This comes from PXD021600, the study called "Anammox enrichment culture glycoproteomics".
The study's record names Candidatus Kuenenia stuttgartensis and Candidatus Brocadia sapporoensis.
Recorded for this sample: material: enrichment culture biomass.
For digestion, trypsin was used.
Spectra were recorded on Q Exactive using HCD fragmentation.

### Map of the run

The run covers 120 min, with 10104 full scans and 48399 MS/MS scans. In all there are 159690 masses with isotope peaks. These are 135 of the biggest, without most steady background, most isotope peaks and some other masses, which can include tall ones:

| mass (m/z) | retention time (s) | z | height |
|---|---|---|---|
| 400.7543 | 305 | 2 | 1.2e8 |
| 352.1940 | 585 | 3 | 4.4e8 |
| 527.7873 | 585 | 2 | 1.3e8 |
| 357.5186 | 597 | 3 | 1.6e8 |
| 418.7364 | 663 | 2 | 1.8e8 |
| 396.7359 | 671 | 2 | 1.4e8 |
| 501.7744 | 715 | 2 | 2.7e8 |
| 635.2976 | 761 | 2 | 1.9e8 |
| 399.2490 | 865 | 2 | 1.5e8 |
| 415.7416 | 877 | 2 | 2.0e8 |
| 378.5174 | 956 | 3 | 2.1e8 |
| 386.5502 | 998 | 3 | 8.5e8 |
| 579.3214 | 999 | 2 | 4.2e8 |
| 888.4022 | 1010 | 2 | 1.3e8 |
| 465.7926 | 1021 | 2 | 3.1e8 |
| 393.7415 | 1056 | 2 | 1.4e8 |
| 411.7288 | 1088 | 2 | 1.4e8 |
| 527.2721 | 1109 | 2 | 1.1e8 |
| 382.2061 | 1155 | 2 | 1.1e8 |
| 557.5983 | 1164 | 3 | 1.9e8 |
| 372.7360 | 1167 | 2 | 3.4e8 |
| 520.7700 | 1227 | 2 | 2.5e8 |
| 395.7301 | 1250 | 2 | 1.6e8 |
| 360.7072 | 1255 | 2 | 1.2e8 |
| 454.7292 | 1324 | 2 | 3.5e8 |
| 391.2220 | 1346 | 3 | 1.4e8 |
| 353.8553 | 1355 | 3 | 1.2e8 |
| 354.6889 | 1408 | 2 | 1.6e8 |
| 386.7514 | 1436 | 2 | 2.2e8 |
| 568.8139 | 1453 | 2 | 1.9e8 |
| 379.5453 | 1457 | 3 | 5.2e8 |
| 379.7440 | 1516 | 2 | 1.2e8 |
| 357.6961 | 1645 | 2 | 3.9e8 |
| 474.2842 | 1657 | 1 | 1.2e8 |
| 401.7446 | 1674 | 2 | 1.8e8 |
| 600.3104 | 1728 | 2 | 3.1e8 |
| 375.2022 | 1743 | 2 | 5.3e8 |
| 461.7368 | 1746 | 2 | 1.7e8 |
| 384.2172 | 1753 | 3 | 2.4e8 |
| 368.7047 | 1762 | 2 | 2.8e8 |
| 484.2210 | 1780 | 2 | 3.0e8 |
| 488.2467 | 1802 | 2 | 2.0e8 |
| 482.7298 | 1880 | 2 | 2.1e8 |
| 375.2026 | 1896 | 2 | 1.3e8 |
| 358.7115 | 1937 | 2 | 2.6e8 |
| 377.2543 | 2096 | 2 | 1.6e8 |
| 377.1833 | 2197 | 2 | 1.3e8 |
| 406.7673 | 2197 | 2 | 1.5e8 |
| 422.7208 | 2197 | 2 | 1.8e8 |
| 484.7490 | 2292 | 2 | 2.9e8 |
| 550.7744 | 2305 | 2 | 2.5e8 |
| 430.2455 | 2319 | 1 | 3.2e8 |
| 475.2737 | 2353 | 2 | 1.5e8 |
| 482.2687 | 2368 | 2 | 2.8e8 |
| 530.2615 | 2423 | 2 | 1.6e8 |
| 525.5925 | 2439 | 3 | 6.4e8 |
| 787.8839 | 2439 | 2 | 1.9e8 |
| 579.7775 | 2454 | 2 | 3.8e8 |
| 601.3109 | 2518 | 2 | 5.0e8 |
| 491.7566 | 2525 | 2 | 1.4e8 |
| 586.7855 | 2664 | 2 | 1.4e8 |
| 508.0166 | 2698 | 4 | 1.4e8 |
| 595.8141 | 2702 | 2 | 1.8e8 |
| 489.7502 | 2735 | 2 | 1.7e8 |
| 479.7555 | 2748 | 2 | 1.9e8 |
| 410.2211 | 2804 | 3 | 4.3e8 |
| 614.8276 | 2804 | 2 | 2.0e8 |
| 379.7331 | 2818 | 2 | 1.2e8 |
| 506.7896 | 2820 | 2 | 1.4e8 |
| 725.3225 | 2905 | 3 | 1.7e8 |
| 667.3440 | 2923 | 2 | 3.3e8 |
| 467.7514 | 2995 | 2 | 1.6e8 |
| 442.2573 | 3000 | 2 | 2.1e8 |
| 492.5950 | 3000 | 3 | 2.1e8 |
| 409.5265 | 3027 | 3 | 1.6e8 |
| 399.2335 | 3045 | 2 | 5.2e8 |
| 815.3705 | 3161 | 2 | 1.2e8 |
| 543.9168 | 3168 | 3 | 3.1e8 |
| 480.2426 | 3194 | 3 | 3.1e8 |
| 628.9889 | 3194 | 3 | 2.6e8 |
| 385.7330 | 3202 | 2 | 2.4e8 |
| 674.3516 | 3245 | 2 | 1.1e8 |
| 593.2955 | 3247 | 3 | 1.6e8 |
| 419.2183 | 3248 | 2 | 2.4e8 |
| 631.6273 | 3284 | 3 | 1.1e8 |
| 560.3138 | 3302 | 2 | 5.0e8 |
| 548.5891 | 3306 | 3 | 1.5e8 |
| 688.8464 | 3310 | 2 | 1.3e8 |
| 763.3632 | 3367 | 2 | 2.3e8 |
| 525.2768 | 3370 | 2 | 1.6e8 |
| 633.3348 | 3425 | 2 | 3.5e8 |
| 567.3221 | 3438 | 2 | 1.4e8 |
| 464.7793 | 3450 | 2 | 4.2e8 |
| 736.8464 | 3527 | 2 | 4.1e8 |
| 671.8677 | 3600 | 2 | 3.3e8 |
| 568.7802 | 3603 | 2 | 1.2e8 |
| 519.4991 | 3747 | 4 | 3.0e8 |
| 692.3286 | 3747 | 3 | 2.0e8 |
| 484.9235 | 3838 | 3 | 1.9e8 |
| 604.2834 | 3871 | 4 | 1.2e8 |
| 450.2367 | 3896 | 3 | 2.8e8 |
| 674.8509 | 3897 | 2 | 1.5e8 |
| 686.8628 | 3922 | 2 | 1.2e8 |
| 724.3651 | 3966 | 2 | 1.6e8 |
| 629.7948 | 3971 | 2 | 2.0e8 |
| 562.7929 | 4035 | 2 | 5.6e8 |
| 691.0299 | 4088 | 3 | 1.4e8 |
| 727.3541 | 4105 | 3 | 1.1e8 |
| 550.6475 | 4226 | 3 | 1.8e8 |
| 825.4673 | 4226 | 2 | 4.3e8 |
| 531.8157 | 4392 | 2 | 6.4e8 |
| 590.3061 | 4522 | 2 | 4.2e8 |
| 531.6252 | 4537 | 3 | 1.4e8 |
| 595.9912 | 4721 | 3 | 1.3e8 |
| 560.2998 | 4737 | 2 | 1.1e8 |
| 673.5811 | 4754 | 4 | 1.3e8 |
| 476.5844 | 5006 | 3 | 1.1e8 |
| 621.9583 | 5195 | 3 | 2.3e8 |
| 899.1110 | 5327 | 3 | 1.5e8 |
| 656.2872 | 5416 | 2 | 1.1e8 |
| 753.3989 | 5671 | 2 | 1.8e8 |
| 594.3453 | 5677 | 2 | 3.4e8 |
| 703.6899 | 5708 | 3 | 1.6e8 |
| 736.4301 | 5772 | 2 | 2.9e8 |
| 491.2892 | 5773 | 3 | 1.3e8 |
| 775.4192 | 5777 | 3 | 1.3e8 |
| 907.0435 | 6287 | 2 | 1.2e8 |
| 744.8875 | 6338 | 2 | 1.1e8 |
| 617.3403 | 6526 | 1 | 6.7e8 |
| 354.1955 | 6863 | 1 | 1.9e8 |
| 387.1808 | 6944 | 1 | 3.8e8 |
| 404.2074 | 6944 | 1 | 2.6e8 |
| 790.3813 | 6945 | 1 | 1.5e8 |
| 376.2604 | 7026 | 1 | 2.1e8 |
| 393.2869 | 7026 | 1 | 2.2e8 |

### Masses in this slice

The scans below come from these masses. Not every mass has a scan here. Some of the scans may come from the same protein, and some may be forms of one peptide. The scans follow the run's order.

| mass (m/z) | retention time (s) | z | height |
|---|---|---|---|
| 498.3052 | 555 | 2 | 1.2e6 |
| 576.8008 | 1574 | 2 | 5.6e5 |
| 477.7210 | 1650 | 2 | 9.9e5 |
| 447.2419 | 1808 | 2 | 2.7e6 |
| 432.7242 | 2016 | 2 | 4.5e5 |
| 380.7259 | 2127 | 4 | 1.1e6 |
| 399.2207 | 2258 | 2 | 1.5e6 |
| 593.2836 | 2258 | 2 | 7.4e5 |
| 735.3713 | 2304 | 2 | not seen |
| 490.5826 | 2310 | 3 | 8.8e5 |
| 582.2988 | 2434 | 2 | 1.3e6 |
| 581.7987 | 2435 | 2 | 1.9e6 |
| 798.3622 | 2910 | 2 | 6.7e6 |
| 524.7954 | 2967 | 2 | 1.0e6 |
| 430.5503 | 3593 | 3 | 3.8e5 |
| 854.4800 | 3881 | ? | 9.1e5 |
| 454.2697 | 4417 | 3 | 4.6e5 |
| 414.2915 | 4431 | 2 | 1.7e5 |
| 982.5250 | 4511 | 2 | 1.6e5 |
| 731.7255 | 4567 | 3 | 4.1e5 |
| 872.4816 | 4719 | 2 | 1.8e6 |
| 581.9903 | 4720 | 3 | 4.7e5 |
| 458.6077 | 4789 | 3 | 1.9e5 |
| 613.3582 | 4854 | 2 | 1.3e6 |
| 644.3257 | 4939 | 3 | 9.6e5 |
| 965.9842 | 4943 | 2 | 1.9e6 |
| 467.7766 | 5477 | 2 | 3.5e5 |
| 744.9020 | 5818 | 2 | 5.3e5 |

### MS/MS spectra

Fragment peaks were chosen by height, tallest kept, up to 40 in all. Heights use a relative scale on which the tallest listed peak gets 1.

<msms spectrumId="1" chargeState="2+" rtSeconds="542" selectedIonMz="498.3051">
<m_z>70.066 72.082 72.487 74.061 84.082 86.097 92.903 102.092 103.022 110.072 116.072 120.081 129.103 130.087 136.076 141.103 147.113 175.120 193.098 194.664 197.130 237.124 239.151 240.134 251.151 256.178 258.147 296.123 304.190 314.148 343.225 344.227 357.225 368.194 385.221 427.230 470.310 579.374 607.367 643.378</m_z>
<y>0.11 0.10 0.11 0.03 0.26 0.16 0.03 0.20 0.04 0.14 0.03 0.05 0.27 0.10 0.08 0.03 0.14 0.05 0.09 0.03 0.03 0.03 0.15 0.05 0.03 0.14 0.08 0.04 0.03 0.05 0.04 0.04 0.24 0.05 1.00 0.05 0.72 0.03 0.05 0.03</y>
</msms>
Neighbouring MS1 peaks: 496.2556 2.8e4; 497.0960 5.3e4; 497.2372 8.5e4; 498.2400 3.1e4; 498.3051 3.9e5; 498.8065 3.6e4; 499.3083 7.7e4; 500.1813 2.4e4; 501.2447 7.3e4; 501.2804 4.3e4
Leading candidate: no reliable match

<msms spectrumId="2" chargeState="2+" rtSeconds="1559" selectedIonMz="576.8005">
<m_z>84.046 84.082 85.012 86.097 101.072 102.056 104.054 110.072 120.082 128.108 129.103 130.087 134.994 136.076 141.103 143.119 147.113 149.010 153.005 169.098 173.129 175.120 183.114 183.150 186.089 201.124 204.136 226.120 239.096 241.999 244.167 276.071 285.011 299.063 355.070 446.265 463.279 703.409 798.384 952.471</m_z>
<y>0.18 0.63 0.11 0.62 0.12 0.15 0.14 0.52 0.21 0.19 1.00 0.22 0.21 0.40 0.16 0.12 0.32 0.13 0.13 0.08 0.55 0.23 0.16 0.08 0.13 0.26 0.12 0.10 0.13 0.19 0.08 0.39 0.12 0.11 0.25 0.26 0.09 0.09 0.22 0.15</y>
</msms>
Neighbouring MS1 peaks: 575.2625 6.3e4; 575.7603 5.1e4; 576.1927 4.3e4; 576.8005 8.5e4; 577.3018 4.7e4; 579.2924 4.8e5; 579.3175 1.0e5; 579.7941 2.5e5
Leading candidate: VTSGTFNPTTK
Estimated probability: 0.90
Protein: Aminomethyltransferase (gcvT, Q1PZB1, Kuenenia stuttgartiensis)
Peak assignments: 147.113 y1, 446.265 y4, 952.471 y9, 201.124 b2, 129.103 y1-H2O, 130.087 y1-NH3, 183.114 b2-H2O, 173.129 a2, 84.082 Imm-K-NH3, 120.082 Imm-F

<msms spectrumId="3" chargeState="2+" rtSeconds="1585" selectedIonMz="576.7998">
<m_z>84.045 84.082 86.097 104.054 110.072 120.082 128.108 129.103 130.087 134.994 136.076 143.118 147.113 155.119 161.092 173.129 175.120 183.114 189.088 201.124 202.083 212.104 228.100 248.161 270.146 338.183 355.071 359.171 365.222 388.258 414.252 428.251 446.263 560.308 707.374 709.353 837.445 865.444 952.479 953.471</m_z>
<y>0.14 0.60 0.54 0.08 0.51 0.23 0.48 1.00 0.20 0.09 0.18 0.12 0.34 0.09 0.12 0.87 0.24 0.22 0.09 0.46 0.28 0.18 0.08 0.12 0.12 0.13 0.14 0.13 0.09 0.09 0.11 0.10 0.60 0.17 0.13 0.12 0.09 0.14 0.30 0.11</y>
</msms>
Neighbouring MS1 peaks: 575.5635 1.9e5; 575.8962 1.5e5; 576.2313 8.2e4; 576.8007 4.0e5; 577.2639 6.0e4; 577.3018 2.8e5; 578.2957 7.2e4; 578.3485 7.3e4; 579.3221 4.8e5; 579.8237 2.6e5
The same precursor as scan 2 and at about the same time. Recurring here: scan 2's b2, y1, y4 and y9.
Leading candidate: VTSGTFNPTTK
Estimated probability: 0.99
Protein: Aminomethyltransferase (gcvT, Q1PZB1, Kuenenia stuttgartiensis)
Peak assignments: 147.113 y1, 248.161 y2, 446.263 y4, 560.308 y5, 707.374 y6, 865.444 y8, 952.479 y9, 201.124 b2, 129.103 y1-H2O, 130.087 y1-NH3, 428.251 y4-H2O, 183.114 b2-H2O, 270.146 b3-H2O, 173.129 a2, 161.092 TS-CO internal, 189.088 TS internal, 212.104 NP internal, 359.171 FNP internal, 84.082 Imm-K-NH3, 120.082 Imm-F

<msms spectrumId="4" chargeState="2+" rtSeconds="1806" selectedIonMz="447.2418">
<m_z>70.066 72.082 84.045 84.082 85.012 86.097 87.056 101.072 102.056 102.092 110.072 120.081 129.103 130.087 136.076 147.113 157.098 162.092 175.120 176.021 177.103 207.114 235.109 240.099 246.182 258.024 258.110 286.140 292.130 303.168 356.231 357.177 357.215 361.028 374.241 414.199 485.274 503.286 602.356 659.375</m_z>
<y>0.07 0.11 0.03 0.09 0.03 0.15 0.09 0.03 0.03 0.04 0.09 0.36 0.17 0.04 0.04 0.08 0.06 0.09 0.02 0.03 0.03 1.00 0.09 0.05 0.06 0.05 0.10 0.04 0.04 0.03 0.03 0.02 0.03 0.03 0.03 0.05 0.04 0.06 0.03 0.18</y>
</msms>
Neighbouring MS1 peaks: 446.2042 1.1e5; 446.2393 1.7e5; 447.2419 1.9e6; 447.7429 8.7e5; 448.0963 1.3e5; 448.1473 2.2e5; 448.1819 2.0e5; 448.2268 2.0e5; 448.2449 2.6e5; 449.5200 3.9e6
Leading candidate: SFGVEQVK
Estimated probability: 0.99
Protein: Similar to serine proteinase HtrA/DegQ/DegS family (htrA, Q1Q415, Kuenenia stuttgartiensis)
Peak assignments: 147.113 y1, 246.182 y2, 374.241 y3, 503.286 y4, 602.356 y5, 659.375 y6, 235.109 b2, 292.130 b3, 129.103 y1-H2O, 130.087 y1-NH3, 356.231 y3-H2O, 357.215 y3-NH3, 485.274 y4-H2O, 207.114 a2, 157.098 GV internal, 240.099 EQ-H2O internal, 258.110 EQ internal, 286.140 GVE internal, 357.177 VEQ internal, 414.199 GVEQ internal, 72.082 Imm-V, 84.045 Imm-E-H2O, 84.082 Imm-K-NH3, 101.072 Imm-Q, 102.056 Imm-E, 120.081 Imm-F

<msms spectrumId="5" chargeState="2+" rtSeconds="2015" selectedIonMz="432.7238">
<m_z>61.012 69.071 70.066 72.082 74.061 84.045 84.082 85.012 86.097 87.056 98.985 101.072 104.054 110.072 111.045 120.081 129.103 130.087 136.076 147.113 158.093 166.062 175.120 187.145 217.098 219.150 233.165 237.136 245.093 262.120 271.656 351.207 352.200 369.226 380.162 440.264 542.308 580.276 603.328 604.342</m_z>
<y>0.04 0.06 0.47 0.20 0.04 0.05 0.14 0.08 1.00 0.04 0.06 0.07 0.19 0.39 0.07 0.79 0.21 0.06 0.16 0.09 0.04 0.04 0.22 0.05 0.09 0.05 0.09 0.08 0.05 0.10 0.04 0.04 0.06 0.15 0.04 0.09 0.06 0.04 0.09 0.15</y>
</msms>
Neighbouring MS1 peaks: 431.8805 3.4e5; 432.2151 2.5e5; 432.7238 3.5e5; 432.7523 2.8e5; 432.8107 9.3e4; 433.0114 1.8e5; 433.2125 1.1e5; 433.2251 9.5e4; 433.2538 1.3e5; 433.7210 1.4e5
Leading candidate: FNYAPPR
Estimated probability: 0.99
Protein: Lipoprotein (kuste4157, Q1Q4H4, Kuenenia stuttgartiensis)
Peak assignments: 175.120 y1, 369.226 y3, 440.264 y4, 603.328 y5, 262.120 b2, 158.093 y1-NH3, 352.200 y3-NH3, 245.093 b2-NH3, 70.066 Imm-P, 87.056 Imm-N, 120.081 Imm-F, 136.076 Imm-Y

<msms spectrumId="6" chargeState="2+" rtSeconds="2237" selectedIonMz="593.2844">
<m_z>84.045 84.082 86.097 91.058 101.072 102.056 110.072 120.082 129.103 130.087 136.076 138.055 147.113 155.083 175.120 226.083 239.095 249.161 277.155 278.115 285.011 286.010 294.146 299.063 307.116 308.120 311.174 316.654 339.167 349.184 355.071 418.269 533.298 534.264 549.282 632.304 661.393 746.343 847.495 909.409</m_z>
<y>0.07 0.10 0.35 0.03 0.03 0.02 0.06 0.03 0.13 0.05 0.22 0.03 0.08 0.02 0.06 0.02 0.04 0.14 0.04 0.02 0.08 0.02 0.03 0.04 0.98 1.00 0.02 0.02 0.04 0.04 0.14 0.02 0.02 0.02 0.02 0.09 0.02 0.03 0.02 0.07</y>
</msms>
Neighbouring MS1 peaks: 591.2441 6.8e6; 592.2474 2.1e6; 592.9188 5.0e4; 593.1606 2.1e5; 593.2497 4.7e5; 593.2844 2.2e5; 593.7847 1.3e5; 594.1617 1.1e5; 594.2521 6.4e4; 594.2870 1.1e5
Leading candidate: YIYNPADSSR
Estimated probability: 0.99
Protein: Lipoprotein (kuste4157, Q1Q4H4, Kuenenia stuttgartiensis)
Peak assignments: 175.120 y1, 349.184 y3, 632.304 y6, 316.654 y6 2+, 746.343 y7, 909.409 y8, 277.155 b2, 249.161 a2, 86.097 Imm-L/I, 136.076 Imm-Y

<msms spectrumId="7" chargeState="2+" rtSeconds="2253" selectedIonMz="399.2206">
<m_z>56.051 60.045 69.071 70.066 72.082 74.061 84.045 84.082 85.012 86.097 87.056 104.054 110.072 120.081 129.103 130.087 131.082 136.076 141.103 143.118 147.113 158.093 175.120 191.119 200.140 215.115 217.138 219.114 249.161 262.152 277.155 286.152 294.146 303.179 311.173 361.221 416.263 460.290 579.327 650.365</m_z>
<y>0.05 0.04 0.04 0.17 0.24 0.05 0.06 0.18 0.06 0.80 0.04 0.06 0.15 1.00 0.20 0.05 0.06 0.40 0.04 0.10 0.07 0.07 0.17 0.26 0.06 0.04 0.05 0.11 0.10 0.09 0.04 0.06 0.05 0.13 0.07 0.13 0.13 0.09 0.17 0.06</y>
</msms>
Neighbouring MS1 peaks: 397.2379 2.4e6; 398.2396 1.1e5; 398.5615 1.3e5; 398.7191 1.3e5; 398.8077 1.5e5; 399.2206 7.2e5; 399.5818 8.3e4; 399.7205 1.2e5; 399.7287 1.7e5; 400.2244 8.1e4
Leading candidate: FAYLAGR
Estimated probability: 0.99
Protein: Thiazole synthase (thiG, A0A6G7GXW0, Kuenenia stuttgartiensis)
Peak assignments: 175.120 y1, 303.179 y3, 416.263 y4, 579.327 y5, 650.365 y6, 219.114 b2, 158.093 y1-NH3, 215.115 y2-NH3, 286.152 y3-NH3, 191.119 a2, 249.161 YL-CO internal, 277.155 YL internal, 86.097 Imm-L/I, 120.081 Imm-F, 136.076 Imm-Y

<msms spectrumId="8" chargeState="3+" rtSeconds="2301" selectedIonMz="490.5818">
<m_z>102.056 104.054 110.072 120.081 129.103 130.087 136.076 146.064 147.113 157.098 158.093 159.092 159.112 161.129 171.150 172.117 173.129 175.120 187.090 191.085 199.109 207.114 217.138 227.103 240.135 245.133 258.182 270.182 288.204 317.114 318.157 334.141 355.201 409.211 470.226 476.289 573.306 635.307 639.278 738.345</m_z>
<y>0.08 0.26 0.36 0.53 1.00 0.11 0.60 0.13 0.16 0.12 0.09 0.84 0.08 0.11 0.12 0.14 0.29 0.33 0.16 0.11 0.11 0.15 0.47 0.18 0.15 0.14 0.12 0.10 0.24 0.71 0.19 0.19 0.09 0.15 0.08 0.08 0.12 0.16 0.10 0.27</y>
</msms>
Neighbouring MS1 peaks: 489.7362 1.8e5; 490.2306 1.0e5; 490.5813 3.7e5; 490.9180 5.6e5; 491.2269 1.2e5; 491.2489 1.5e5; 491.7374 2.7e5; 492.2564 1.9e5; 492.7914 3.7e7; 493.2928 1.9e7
Leading candidate: KLYANASSPEKDF
Estimated probability: 0.90
Protein: Thiazole synthase (thiG, A0A6G7GXW0, Kuenenia stuttgartiensis)
Peak assignments: 409.211 y3, 635.307 y5, 318.157 y5 2+, 476.289 b4, 573.306 b5-NH3, 102.056 Imm-E, 120.081 Imm-F, 136.076 Imm-Y

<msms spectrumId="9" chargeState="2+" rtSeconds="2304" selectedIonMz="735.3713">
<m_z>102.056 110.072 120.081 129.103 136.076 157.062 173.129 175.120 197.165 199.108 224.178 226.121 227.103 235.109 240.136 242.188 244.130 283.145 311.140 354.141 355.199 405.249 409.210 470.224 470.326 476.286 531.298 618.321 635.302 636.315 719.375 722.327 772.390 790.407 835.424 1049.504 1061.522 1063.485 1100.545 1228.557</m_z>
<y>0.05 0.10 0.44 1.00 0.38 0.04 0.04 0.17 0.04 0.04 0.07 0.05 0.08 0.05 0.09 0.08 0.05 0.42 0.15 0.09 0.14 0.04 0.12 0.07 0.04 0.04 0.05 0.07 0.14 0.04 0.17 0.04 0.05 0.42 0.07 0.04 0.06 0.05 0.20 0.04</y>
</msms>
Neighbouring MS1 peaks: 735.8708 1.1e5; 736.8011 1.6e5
The same neutral mass as scan 8, at another charge and at about the same time. Recurring here: scan 8's b4, y3 and y5.
Leading candidate: KLYANASSPEKDF
Estimated probability: 0.99
Protein: Thiazole synthase (thiG, A0A6G7GXW0, Kuenenia stuttgartiensis)
Peak assignments: 409.210 y3, 635.302 y5, 722.327 y6, 1228.557 y11, 242.188 b2, 405.249 b3, 476.286 b4, 835.424 b8, 1061.522 b10, 224.178 b2-H2O, 355.199 PEK internal, 470.224 PEKD internal, 102.056 Imm-E, 120.081 Imm-F, 136.076 Imm-Y

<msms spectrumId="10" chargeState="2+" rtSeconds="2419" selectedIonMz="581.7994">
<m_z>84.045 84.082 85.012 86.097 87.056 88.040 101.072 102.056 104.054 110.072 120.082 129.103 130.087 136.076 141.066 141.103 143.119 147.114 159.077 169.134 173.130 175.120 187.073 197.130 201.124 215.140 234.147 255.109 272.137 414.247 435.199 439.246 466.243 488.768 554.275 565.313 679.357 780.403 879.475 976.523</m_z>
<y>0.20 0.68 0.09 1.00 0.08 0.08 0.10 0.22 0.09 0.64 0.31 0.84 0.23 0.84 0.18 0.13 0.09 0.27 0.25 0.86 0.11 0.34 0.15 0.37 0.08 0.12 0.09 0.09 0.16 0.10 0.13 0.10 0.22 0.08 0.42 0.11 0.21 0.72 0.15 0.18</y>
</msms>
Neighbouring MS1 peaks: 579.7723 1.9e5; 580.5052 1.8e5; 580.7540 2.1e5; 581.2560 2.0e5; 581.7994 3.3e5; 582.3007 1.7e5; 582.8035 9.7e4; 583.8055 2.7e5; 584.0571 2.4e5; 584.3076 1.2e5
Leading candidate: GEPVTNVGSFR
Estimated probability: 0.99
Protein: Similar to serine proteinase HtrA/DegQ/DegS family (htrA, Q1Q415, Kuenenia stuttgartiensis)
Peak assignments: 175.120 y1, 466.243 y4, 565.313 y5, 679.357 y6, 780.403 y7, 879.475 y8, 976.523 y9, 488.768 y9 2+, 187.073 b2, 159.077 a2, 84.045 Imm-E-H2O, 87.056 Imm-N, 102.056 Imm-E, 120.082 Imm-F

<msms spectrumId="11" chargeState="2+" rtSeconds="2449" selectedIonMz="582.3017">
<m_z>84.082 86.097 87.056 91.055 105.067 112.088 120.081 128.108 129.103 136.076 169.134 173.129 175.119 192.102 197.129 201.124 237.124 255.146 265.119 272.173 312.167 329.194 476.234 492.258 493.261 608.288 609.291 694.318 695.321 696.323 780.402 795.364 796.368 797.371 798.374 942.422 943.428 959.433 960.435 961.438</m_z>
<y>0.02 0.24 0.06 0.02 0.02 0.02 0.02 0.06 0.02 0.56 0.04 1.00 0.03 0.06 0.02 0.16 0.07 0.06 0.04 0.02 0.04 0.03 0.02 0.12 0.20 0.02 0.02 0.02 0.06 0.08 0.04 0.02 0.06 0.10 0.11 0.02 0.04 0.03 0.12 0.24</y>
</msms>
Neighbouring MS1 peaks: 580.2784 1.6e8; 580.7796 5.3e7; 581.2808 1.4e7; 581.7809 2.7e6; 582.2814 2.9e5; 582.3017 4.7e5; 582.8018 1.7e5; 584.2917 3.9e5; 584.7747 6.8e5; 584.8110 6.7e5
Leading candidate: GEPVTNVGSFR selected as M+1
Estimated probability: 0.35
Protein: Similar to serine proteinase HtrA/DegQ/DegS family (htrA, Q1Q415, Kuenenia stuttgartiensis), if the peptide is right
Peak assignments: 175.119 y1, 780.402 y7, 87.056 Imm-N, 112.088 Imm-R-NH3, 120.081 Imm-F

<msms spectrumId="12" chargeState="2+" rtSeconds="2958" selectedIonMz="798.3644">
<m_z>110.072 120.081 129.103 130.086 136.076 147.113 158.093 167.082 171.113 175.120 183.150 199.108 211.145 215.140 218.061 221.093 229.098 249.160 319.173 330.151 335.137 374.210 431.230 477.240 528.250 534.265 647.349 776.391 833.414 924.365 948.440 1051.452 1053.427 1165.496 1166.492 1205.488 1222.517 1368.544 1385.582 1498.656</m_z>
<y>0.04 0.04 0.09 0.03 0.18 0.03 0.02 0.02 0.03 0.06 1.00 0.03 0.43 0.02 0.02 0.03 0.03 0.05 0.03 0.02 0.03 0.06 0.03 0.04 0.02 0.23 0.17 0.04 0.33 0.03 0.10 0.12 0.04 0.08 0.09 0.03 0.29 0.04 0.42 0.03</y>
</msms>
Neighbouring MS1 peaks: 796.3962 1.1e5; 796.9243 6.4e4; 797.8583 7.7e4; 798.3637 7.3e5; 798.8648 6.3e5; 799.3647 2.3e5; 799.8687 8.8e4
Leading candidate: TPMVLEDC[Carbamidomethyl]QC[Carbamidomethyl]VSR selected as M+1
Estimated probability: 0.75
Protein: Lipoprotein (kuste4157, Q1Q4H4, Kuenenia stuttgartiensis), if the peptide is right
Peak assignments: 175.120 y1, 924.365 y7, 1053.427 y8, 1166.492 y9, 199.108 b2, 330.151 b3, 158.093 y1-NH3, 171.113 a2

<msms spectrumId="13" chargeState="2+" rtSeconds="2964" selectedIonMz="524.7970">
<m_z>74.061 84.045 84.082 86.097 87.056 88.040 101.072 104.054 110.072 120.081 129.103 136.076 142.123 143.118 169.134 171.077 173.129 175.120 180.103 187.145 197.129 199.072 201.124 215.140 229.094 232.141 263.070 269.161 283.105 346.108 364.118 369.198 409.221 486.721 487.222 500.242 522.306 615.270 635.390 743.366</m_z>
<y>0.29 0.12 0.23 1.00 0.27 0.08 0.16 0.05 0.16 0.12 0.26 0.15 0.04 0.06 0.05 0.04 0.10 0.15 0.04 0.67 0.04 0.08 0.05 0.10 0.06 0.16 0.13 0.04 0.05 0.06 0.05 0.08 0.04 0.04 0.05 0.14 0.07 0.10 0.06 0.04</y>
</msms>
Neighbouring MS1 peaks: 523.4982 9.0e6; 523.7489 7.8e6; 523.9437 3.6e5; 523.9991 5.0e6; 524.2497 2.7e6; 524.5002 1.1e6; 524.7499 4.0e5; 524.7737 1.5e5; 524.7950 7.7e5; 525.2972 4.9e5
Leading candidate: QGDIIIAYR
Estimated probability: 0.99
Protein: Similar to serine proteinase HtrA/DegQ/DegS family (htrA, Q1Q415, Kuenenia stuttgartiensis)
Peak assignments: 175.120 y1, 409.221 y3, 522.306 y4, 635.390 y5, 283.105 b3-H2O, 101.072 a1, 84.045 Imm-Q-NH3, 86.097 Imm-L/I, 88.040 Imm-D, 136.076 Imm-Y
Further peaks fit a co-eluting peptide: TLM[Oxidation]DTINNTVNDKDMHGR, charge 4, m/z 523.50; its peaks: 215.140 b2, 232.141 y2, 369.198 y3, 500.242 y4, 615.270 y5, 743.366 y6

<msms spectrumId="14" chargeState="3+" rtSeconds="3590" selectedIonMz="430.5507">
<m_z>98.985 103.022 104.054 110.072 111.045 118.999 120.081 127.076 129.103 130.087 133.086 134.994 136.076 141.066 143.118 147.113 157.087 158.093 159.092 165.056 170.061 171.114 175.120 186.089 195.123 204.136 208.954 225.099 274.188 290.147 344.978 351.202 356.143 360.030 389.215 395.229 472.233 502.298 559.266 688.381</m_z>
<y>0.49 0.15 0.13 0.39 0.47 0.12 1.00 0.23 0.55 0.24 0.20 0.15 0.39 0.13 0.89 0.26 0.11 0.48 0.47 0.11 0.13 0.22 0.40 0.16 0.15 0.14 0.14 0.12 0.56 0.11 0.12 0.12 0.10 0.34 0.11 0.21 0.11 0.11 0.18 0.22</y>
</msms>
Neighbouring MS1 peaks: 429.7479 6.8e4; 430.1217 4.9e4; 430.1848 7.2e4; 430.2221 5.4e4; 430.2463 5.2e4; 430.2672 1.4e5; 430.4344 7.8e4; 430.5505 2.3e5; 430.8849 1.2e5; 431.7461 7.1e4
Leading candidate: NAGIFDISHMGK
Estimated probability: 0.90
Protein: Aminomethyltransferase (gcvT, Q1PZB1, Kuenenia stuttgartiensis)
Peak assignments: 147.113 y1, 204.136 y2, 472.233 y4, 559.266 y5, 186.089 b2, 129.103 y1-H2O, 130.087 y1-NH3, 225.099 b3-H2O, 158.093 a2, 356.143 SHM internal, 104.054 Imm-M, 110.072 Imm-H, 120.081 Imm-F

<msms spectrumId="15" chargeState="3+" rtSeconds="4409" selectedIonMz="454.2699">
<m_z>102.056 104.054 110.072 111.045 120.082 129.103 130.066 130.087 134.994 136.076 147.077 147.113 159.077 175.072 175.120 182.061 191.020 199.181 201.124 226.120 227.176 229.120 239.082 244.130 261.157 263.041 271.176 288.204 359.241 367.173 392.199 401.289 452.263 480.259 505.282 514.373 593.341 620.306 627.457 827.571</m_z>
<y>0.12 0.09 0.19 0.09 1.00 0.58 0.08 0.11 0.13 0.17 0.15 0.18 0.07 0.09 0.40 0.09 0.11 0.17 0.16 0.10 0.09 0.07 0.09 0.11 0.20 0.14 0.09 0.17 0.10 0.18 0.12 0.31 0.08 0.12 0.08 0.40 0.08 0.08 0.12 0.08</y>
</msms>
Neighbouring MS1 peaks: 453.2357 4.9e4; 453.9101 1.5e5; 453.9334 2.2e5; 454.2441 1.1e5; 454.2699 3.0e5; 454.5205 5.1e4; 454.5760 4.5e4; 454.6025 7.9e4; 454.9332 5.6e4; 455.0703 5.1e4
Leading candidate: SSDDKSILLLLR selected as M+1
Estimated probability: 0.99
Protein: Similar to serine proteinase HtrA/DegQ/DegS family (htrA, Q1Q415, Kuenenia stuttgartiensis)
Peak assignments: 175.120 y1, 288.204 y2, 401.289 y3, 514.373 y4, 627.457 y5, 827.571 y7, 175.072 b2, 367.173 b7 2+, 480.259 b9 2+, 593.341 b11 2+, 271.176 y2-NH3, 147.077 a2

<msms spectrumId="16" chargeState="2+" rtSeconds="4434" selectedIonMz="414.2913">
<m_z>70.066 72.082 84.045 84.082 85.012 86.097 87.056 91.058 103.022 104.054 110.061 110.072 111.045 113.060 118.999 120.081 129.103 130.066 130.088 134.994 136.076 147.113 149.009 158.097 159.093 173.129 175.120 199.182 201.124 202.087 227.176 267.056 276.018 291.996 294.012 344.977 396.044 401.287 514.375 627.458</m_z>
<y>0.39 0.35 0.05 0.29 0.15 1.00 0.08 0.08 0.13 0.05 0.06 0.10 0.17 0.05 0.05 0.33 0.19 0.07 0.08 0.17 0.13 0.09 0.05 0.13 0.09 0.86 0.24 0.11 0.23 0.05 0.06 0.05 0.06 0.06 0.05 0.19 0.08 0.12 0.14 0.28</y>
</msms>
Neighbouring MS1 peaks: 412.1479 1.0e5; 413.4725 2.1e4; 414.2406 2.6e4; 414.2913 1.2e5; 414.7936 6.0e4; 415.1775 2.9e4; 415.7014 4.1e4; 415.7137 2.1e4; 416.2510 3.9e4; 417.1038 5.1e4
Leading candidate: SILLLLR
Estimated probability: 0.95
Protein: Similar to serine proteinase HtrA/DegQ/DegS family (htrA, Q1Q415, Kuenenia stuttgartiensis)
Peak assignments: 175.120 y1, 401.287 y3, 514.375 y4, 627.458 y5, 201.124 b2, 173.129 a2, 199.182 IL-CO internal, 227.176 IL internal, 86.097 Imm-L/I

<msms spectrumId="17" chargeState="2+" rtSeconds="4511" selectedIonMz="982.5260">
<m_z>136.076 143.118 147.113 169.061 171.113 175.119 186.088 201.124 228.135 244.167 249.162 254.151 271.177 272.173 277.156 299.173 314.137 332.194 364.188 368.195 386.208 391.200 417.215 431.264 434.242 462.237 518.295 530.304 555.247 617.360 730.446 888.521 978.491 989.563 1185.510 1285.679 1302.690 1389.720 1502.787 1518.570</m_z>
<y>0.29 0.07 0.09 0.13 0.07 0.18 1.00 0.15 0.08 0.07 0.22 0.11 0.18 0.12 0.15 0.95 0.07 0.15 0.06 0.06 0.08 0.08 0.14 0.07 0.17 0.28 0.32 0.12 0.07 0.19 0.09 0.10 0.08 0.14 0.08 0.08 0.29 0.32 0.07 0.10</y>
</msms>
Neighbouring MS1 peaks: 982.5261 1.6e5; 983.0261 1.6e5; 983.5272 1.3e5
Leading candidate: ANIYISPTDTGTIVSVNAK
Estimated probability: 0.99
Protein: Lipoprotein (kuste4157, Q1Q4H4, Kuenenia stuttgartiensis)
Peak assignments: 147.113 y1, 332.194 y3, 431.264 y4, 518.295 y5, 617.360 y6, 730.446 y7, 888.521 y9, 989.563 y10, 1302.690 y13, 1389.720 y14, 1502.787 y15, 186.088 b2, 299.173 b3, 462.237 b4, 201.124 y2-NH3, 1285.679 y13-NH3, 169.061 b2-NH3, 271.177 a3, 434.242 a4, 228.135 NI internal, 249.162 IY-CO internal, 277.156 IY internal, 314.137 PTD internal, 364.188 YIS internal, 391.200 NIY internal, 136.076 Imm-Y

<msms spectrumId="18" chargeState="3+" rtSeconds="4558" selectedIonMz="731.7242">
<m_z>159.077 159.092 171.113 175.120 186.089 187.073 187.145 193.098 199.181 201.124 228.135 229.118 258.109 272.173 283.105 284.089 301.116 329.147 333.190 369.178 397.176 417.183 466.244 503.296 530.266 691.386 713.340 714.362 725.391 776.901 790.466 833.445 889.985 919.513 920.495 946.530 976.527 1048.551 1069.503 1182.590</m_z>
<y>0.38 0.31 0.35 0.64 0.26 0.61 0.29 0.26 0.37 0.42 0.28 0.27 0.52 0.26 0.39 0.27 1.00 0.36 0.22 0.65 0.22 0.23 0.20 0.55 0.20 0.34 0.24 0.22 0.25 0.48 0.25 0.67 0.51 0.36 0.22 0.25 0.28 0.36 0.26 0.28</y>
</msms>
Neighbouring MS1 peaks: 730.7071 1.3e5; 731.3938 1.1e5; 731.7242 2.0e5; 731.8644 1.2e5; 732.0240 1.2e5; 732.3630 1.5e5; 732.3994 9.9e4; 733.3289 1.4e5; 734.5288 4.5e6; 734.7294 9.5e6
Leading candidate: QGDIIIAYRGEPVTNVGSFR selected as M+1
Estimated probability: 0.90
Protein: Similar to serine proteinase HtrA/DegQ/DegS family (htrA, Q1Q415, Kuenenia stuttgartiensis)
Peak assignments: 175.120 y1, 466.244 y4, 976.527 y9, 776.901 y14 2+, 833.445 y15 2+, 889.985 y16 2+, 946.530 y17 2+, 186.089 b2, 301.116 b3, 283.105 b3-H2O, 284.089 b3-NH3, 397.176 b4-NH3, 725.391 precursor-H2O 3+

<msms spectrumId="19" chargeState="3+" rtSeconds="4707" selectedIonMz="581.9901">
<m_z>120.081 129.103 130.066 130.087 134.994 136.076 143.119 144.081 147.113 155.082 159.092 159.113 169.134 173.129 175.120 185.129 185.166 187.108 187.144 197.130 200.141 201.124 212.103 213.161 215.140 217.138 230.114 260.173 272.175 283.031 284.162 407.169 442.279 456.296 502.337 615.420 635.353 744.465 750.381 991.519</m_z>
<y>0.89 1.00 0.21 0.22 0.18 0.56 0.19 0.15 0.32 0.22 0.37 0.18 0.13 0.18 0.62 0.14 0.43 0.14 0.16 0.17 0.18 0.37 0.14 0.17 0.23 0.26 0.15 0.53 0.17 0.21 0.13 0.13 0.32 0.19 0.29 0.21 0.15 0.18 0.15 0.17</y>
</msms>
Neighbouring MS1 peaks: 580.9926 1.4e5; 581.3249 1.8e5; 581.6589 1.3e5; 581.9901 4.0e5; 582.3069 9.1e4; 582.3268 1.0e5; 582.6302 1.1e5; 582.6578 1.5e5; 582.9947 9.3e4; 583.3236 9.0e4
Leading candidate: VSLTQPGSTEELTILR
Estimated probability: 0.90
Protein: Similar to serine proteinase HtrA/DegQ/DegS family (htrA, Q1Q415, Kuenenia stuttgartiensis)
Peak assignments: 175.120 y1, 502.337 y4, 615.420 y5, 744.465 y6, 187.108 b2, 159.113 a2

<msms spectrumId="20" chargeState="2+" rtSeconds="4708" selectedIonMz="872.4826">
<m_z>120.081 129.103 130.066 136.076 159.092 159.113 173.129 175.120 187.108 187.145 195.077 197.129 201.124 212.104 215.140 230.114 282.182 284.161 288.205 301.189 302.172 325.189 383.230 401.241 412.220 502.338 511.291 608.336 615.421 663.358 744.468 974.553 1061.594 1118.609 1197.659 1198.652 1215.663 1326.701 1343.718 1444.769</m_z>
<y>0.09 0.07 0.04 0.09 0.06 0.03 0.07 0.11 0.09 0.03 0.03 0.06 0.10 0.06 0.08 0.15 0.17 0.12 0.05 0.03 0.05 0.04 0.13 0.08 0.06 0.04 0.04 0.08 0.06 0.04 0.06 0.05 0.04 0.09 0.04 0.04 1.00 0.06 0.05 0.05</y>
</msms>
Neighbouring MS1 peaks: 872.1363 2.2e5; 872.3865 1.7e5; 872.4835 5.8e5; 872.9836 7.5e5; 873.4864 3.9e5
The same neutral mass as scan 19, in a different charge state and at about the same time. The peaks in common include scan 19's b2, y1, y4, y5 and y6.
Leading candidate: VSLTQPGSTEELTILR
Estimated probability: 0.99
Protein: Similar to serine proteinase HtrA/DegQ/DegS family (htrA, Q1Q415, Kuenenia stuttgartiensis)
Peak assignments: 175.120 y1, 288.205 y2, 502.338 y4, 615.421 y5, 744.468 y6, 974.553 y8, 1061.594 y9, 1118.609 y10, 1215.663 y11, 608.336 y11 2+, 1343.718 y12, 1444.769 y13, 187.108 b2, 401.241 b4, 1197.659 y11-H2O, 1326.701 y12-NH3, 663.358 y12-H2O 2+, 282.182 b3-H2O, 383.230 b4-H2O, 511.291 b5-H2O, 159.113 a2, 173.129 SL-CO internal, 187.145 LT-CO internal, 197.129 LT-H2O internal, 201.124 SL internal, 212.104 TQ-H2O internal, 215.140 LT internal, 230.114 TQ internal, 284.161 SLT-H2O internal, 302.172 SLT internal

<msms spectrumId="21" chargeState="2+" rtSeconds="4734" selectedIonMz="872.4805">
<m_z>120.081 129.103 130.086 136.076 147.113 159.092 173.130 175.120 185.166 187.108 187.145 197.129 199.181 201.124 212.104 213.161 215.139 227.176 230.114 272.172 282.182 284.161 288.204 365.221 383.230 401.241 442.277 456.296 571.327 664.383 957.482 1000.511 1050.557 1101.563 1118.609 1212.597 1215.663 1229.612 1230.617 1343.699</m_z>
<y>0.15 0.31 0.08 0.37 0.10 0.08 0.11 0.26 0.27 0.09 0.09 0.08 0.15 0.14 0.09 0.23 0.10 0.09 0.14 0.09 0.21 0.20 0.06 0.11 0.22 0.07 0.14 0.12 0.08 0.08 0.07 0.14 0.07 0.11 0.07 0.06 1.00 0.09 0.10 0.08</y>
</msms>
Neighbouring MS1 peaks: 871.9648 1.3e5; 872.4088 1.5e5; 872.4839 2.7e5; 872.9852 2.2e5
Same precursor as scan 20 and at about the same time. Shared peaks include scan 20's b2, b4, y1, y2, y10 and y11.
Leading candidate: VSLTQPGSTEELTILR
Estimated probability: 0.90
Protein: Similar to serine proteinase HtrA/DegQ/DegS family (htrA, Q1Q415, Kuenenia stuttgartiensis)
Peak assignments: 175.120 y1, 288.204 y2, 1118.609 y10, 1215.663 y11, 187.108 b2, 401.241 b4, 282.182 b3-H2O, 383.230 b4-H2O

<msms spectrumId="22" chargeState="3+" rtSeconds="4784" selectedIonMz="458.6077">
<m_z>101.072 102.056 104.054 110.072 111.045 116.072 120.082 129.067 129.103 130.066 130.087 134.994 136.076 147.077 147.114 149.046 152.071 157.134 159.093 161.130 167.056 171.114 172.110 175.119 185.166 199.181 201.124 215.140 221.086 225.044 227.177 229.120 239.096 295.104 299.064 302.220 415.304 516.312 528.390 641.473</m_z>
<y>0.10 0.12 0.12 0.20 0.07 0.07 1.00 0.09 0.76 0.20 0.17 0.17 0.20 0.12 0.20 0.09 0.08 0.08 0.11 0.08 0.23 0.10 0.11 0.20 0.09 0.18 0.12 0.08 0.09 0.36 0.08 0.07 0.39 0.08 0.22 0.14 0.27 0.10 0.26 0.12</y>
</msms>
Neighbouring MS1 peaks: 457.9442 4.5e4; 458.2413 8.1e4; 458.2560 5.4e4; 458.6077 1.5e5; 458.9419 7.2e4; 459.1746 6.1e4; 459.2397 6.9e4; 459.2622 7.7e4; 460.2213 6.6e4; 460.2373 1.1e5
Leading candidate: SSDDKSILLLLR[Methyl]
Estimated probability: 0.30
Protein: Similar to serine proteinase HtrA/DegQ/DegS family (htrA, Q1Q415, Kuenenia stuttgartiensis), if the peptide is right
Peak assignments: 302.220 y2, 415.304 y3, 528.390 y4, 641.473 y5, 172.110 y1-NH3, 147.077 a2

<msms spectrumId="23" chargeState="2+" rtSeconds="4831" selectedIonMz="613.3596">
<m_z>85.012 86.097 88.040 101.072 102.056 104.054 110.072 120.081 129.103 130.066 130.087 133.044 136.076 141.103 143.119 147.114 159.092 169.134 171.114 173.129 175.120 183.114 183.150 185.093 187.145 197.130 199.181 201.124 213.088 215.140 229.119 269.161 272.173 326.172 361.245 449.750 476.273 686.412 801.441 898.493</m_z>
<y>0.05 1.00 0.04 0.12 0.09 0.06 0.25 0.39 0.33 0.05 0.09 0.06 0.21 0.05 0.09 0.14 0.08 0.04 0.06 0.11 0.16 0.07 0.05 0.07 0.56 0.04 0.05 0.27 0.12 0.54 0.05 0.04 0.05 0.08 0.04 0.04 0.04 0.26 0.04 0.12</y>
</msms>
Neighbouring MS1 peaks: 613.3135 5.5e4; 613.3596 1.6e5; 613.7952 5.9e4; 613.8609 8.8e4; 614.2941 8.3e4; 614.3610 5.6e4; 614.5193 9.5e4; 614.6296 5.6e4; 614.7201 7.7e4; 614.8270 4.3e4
Leading candidate: TLLPDPIDTLK
Estimated probability: 0.98
Protein: Thiazole synthase (thiG, A0A6G7GXW0, Kuenenia stuttgartiensis)
Peak assignments: 147.114 y1, 361.245 y3, 476.273 y4, 686.412 y6, 801.441 y7, 898.493 y8, 449.750 y8 2+, 215.140 b2, 129.103 y1-H2O, 130.087 y1-NH3, 197.130 b2-H2O, 187.145 a2, 185.093 PD-CO internal, 201.124 ID-CO internal, 213.088 PD internal, 229.119 ID internal, 326.172 LPD internal, 86.097 Imm-L/I, 88.040 Imm-D

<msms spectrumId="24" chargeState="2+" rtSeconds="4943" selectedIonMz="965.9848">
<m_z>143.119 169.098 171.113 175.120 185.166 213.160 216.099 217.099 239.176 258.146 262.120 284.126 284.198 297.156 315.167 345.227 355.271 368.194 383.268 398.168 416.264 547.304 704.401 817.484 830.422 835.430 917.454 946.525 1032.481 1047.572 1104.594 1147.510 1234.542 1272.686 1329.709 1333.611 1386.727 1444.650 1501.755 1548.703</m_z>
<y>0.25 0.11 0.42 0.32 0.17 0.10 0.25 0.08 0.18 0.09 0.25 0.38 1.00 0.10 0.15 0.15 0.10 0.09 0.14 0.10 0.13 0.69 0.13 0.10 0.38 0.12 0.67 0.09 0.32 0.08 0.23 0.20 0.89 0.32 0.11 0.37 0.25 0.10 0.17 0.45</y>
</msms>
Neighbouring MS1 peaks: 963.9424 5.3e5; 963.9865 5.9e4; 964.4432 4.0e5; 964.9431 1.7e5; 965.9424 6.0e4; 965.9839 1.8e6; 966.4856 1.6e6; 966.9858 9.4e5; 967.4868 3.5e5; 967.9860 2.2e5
Leading candidate: GILVSQVSDDSPADMAGLR
Estimated probability: 0.99
Protein: Similar to serine proteinase HtrA/DegQ/DegS family (htrA, Q1Q415, Kuenenia stuttgartiensis)
Peak assignments: 175.120 y1, 345.227 y3, 416.264 y4, 547.304 y5, 830.422 y8, 917.454 y9, 1032.481 y10, 1147.510 y11, 1234.542 y12, 1333.611 y13, 1548.703 y15, 171.113 b2, 284.198 b3, 383.268 b4, 1444.650 y14-NH3, 143.119 a2, 355.271 a4, 169.098 PA internal, 185.166 LV-CO internal, 213.160 LV internal, 216.099 SQ internal, 284.126 PAD internal, 297.156 VSQ-H2O internal, 315.167 VSQ internal

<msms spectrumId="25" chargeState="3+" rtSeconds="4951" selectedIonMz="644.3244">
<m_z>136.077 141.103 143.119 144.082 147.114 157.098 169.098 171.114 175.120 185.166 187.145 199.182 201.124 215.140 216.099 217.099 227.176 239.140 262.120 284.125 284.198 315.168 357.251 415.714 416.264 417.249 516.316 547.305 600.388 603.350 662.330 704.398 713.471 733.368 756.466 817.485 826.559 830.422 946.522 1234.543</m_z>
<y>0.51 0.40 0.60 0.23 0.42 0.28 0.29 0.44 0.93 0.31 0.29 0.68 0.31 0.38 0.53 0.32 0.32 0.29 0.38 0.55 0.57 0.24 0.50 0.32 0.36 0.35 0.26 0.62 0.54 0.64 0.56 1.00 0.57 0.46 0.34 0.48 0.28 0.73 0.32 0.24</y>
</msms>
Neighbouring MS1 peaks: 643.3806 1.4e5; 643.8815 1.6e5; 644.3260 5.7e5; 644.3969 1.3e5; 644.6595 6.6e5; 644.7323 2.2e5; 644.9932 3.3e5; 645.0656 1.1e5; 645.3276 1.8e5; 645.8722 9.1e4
Same neutral mass as scan 24, at another charge and at about the same time. Recurring here: scan 24's b2, b3, y1, y4, y5, y8 and y12.
Leading candidate: GILVSQVSDDSPADMAGLR
Estimated probability: 0.99
Protein: Similar to serine proteinase HtrA/DegQ/DegS family (htrA, Q1Q415, Kuenenia stuttgartiensis)
Peak assignments: 175.120 y1, 416.264 y4, 547.305 y5, 662.330 y6, 733.368 y7, 830.422 y8, 415.714 y8 2+, 1234.543 y12, 171.114 b2, 284.198 b3, 143.119 a2, 284.125 PAD internal, 315.168 VSQ internal

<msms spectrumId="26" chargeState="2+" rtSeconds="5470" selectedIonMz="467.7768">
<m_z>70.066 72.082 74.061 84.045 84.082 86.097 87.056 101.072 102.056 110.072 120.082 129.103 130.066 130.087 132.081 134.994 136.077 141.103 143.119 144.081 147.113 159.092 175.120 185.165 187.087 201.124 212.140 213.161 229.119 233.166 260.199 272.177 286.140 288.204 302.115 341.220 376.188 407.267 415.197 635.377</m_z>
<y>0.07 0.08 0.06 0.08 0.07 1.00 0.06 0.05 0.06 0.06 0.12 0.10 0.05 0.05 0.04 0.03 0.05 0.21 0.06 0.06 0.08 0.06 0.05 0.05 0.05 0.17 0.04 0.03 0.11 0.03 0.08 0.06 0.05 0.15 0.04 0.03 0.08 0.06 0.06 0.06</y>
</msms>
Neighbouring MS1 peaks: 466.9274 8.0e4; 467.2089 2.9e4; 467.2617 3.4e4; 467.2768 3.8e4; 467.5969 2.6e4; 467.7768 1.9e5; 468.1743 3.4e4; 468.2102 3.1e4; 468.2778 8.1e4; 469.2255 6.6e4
Leading candidate: LWDIFLK
Estimated probability: 0.99
Protein: Aminomethyltransferase (gcvT, Q1PZB1, Kuenenia stuttgartiensis)
Peak assignments: 147.113 y1, 260.199 y2, 407.267 y3, 635.377 y5, 415.197 b3, 129.103 y1-H2O, 130.087 y1-NH3, 272.177 a2, 201.124 DI-CO internal, 229.119 DI internal, 302.115 WD internal, 376.188 DIF internal, 84.082 Imm-K-NH3, 86.097 Imm-L/I, 120.082 Imm-F, 159.092 Imm-W

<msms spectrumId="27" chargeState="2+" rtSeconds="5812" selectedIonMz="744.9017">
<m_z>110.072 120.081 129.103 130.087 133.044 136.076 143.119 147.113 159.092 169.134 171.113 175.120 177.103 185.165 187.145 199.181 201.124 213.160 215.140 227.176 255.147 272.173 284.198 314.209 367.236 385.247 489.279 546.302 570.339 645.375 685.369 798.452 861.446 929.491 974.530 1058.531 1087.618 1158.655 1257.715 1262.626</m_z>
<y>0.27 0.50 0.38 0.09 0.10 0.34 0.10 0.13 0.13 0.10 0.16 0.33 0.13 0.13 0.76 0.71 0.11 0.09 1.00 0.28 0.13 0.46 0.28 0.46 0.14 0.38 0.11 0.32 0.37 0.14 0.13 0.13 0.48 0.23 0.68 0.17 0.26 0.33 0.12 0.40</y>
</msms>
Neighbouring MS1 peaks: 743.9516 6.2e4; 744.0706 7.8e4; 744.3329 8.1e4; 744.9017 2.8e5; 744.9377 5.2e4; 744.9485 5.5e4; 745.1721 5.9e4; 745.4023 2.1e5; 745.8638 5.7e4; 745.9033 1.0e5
Leading candidate: IIGFEMLDQGIPR
Estimated probability: 0.99
Protein: Aminomethyltransferase (gcvT, Q1PZB1, Kuenenia stuttgartiensis)
Peak assignments: 175.120 y1, 272.173 y2, 570.339 y5, 685.369 y6, 798.452 y7, 929.491 y8, 1058.531 y9, 1262.626 y11, 227.176 b2, 284.198 b3, 255.147 y2-NH3, 199.181 a2, 120.081 Imm-F

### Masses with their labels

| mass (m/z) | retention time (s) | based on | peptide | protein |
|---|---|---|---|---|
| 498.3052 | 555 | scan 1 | not assigned | - |
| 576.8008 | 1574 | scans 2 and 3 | VTSGTFNPTTK | gcvT |
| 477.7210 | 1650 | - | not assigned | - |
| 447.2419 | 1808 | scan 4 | SFGVEQVK | htrA |
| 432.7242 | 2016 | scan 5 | FNYAPPR | Lipoprotein (Q1Q4H4) |
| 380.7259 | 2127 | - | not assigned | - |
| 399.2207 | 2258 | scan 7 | FAYLAGR | thiG |
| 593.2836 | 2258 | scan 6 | YIYNPADSSR | Lipoprotein (Q1Q4H4) |
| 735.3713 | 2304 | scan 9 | KLYANASSPEKDF | thiG |
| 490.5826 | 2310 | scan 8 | KLYANASSPEKDF | thiG |
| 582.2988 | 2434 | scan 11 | GEPVTNVGSFR selected as M+1 (only a guess) | htrA, if the peptide is right |
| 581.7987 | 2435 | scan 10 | GEPVTNVGSFR | htrA |
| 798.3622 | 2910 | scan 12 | TPMVLEDC[Carbamidomethyl]QC[Carbamidomethyl]VSR selected as M+1 (uncertain) | Lipoprotein (Q1Q4H4), if the peptide is right |
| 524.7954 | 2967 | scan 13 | QGDIIIAYR | htrA |
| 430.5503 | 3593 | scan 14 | NAGIFDISHMGK | gcvT |
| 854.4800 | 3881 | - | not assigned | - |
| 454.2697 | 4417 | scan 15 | SSDDKSILLLLR selected as M+1 | htrA |
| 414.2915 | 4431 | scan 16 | SILLLLR | htrA |
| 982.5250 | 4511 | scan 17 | ANIYISPTDTGTIVSVNAK | Lipoprotein (Q1Q4H4) |
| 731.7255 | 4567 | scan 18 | QGDIIIAYRGEPVTNVGSFR selected as M+1 | htrA |
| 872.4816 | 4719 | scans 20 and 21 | VSLTQPGSTEELTILR | htrA |
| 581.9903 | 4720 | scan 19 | VSLTQPGSTEELTILR | htrA |
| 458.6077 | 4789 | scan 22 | SSDDKSILLLLR[Methyl] (only a guess) | htrA, if the peptide is right |
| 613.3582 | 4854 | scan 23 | TLLPDPIDTLK | thiG |
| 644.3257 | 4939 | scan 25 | GILVSQVSDDSPADMAGLR | htrA |
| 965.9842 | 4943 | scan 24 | GILVSQVSDDSPADMAGLR | htrA |
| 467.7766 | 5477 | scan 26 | LWDIFLK | gcvT |
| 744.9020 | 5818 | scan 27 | IIGFEMLDQGIPR | gcvT |

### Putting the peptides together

- Scans 2, 3, 14, 26 and 27: 4 peptides of Aminomethyltransferase (gcvT, Q1PZB1, Kuenenia stuttgartiensis). These scans cover residues 42-53, 207-213, 284-296 and 311-321 of its 365 residues.
- Scans 4, 10, 13, 15, 16, 18, 19, 20, 21, 24 and 25: 8 peptides of Similar to serine proteinase HtrA/DegQ/DegS family (htrA, Q1Q415, Kuenenia stuttgartiensis). These scans cover residues 312-358, 361-376 and 473-484 of its 496 residues. Scans 11 and 22 may belong here too.
- Scans 5, 6 and 17: 3 peptides of Lipoprotein (kuste4157, Q1Q4H4, Kuenenia stuttgartiensis). These scans cover residues 22-28, 101-110 and 132-150 of its 205 residues. Scan 12 may belong here too.
- Scans 7, 8, 9 and 23: 3 peptides of Thiazole synthase (thiG, A0A6G7GXW0, Kuenenia stuttgartiensis). These scans cover residues 125-135, 250-256 and 260-272 of its 272 residues.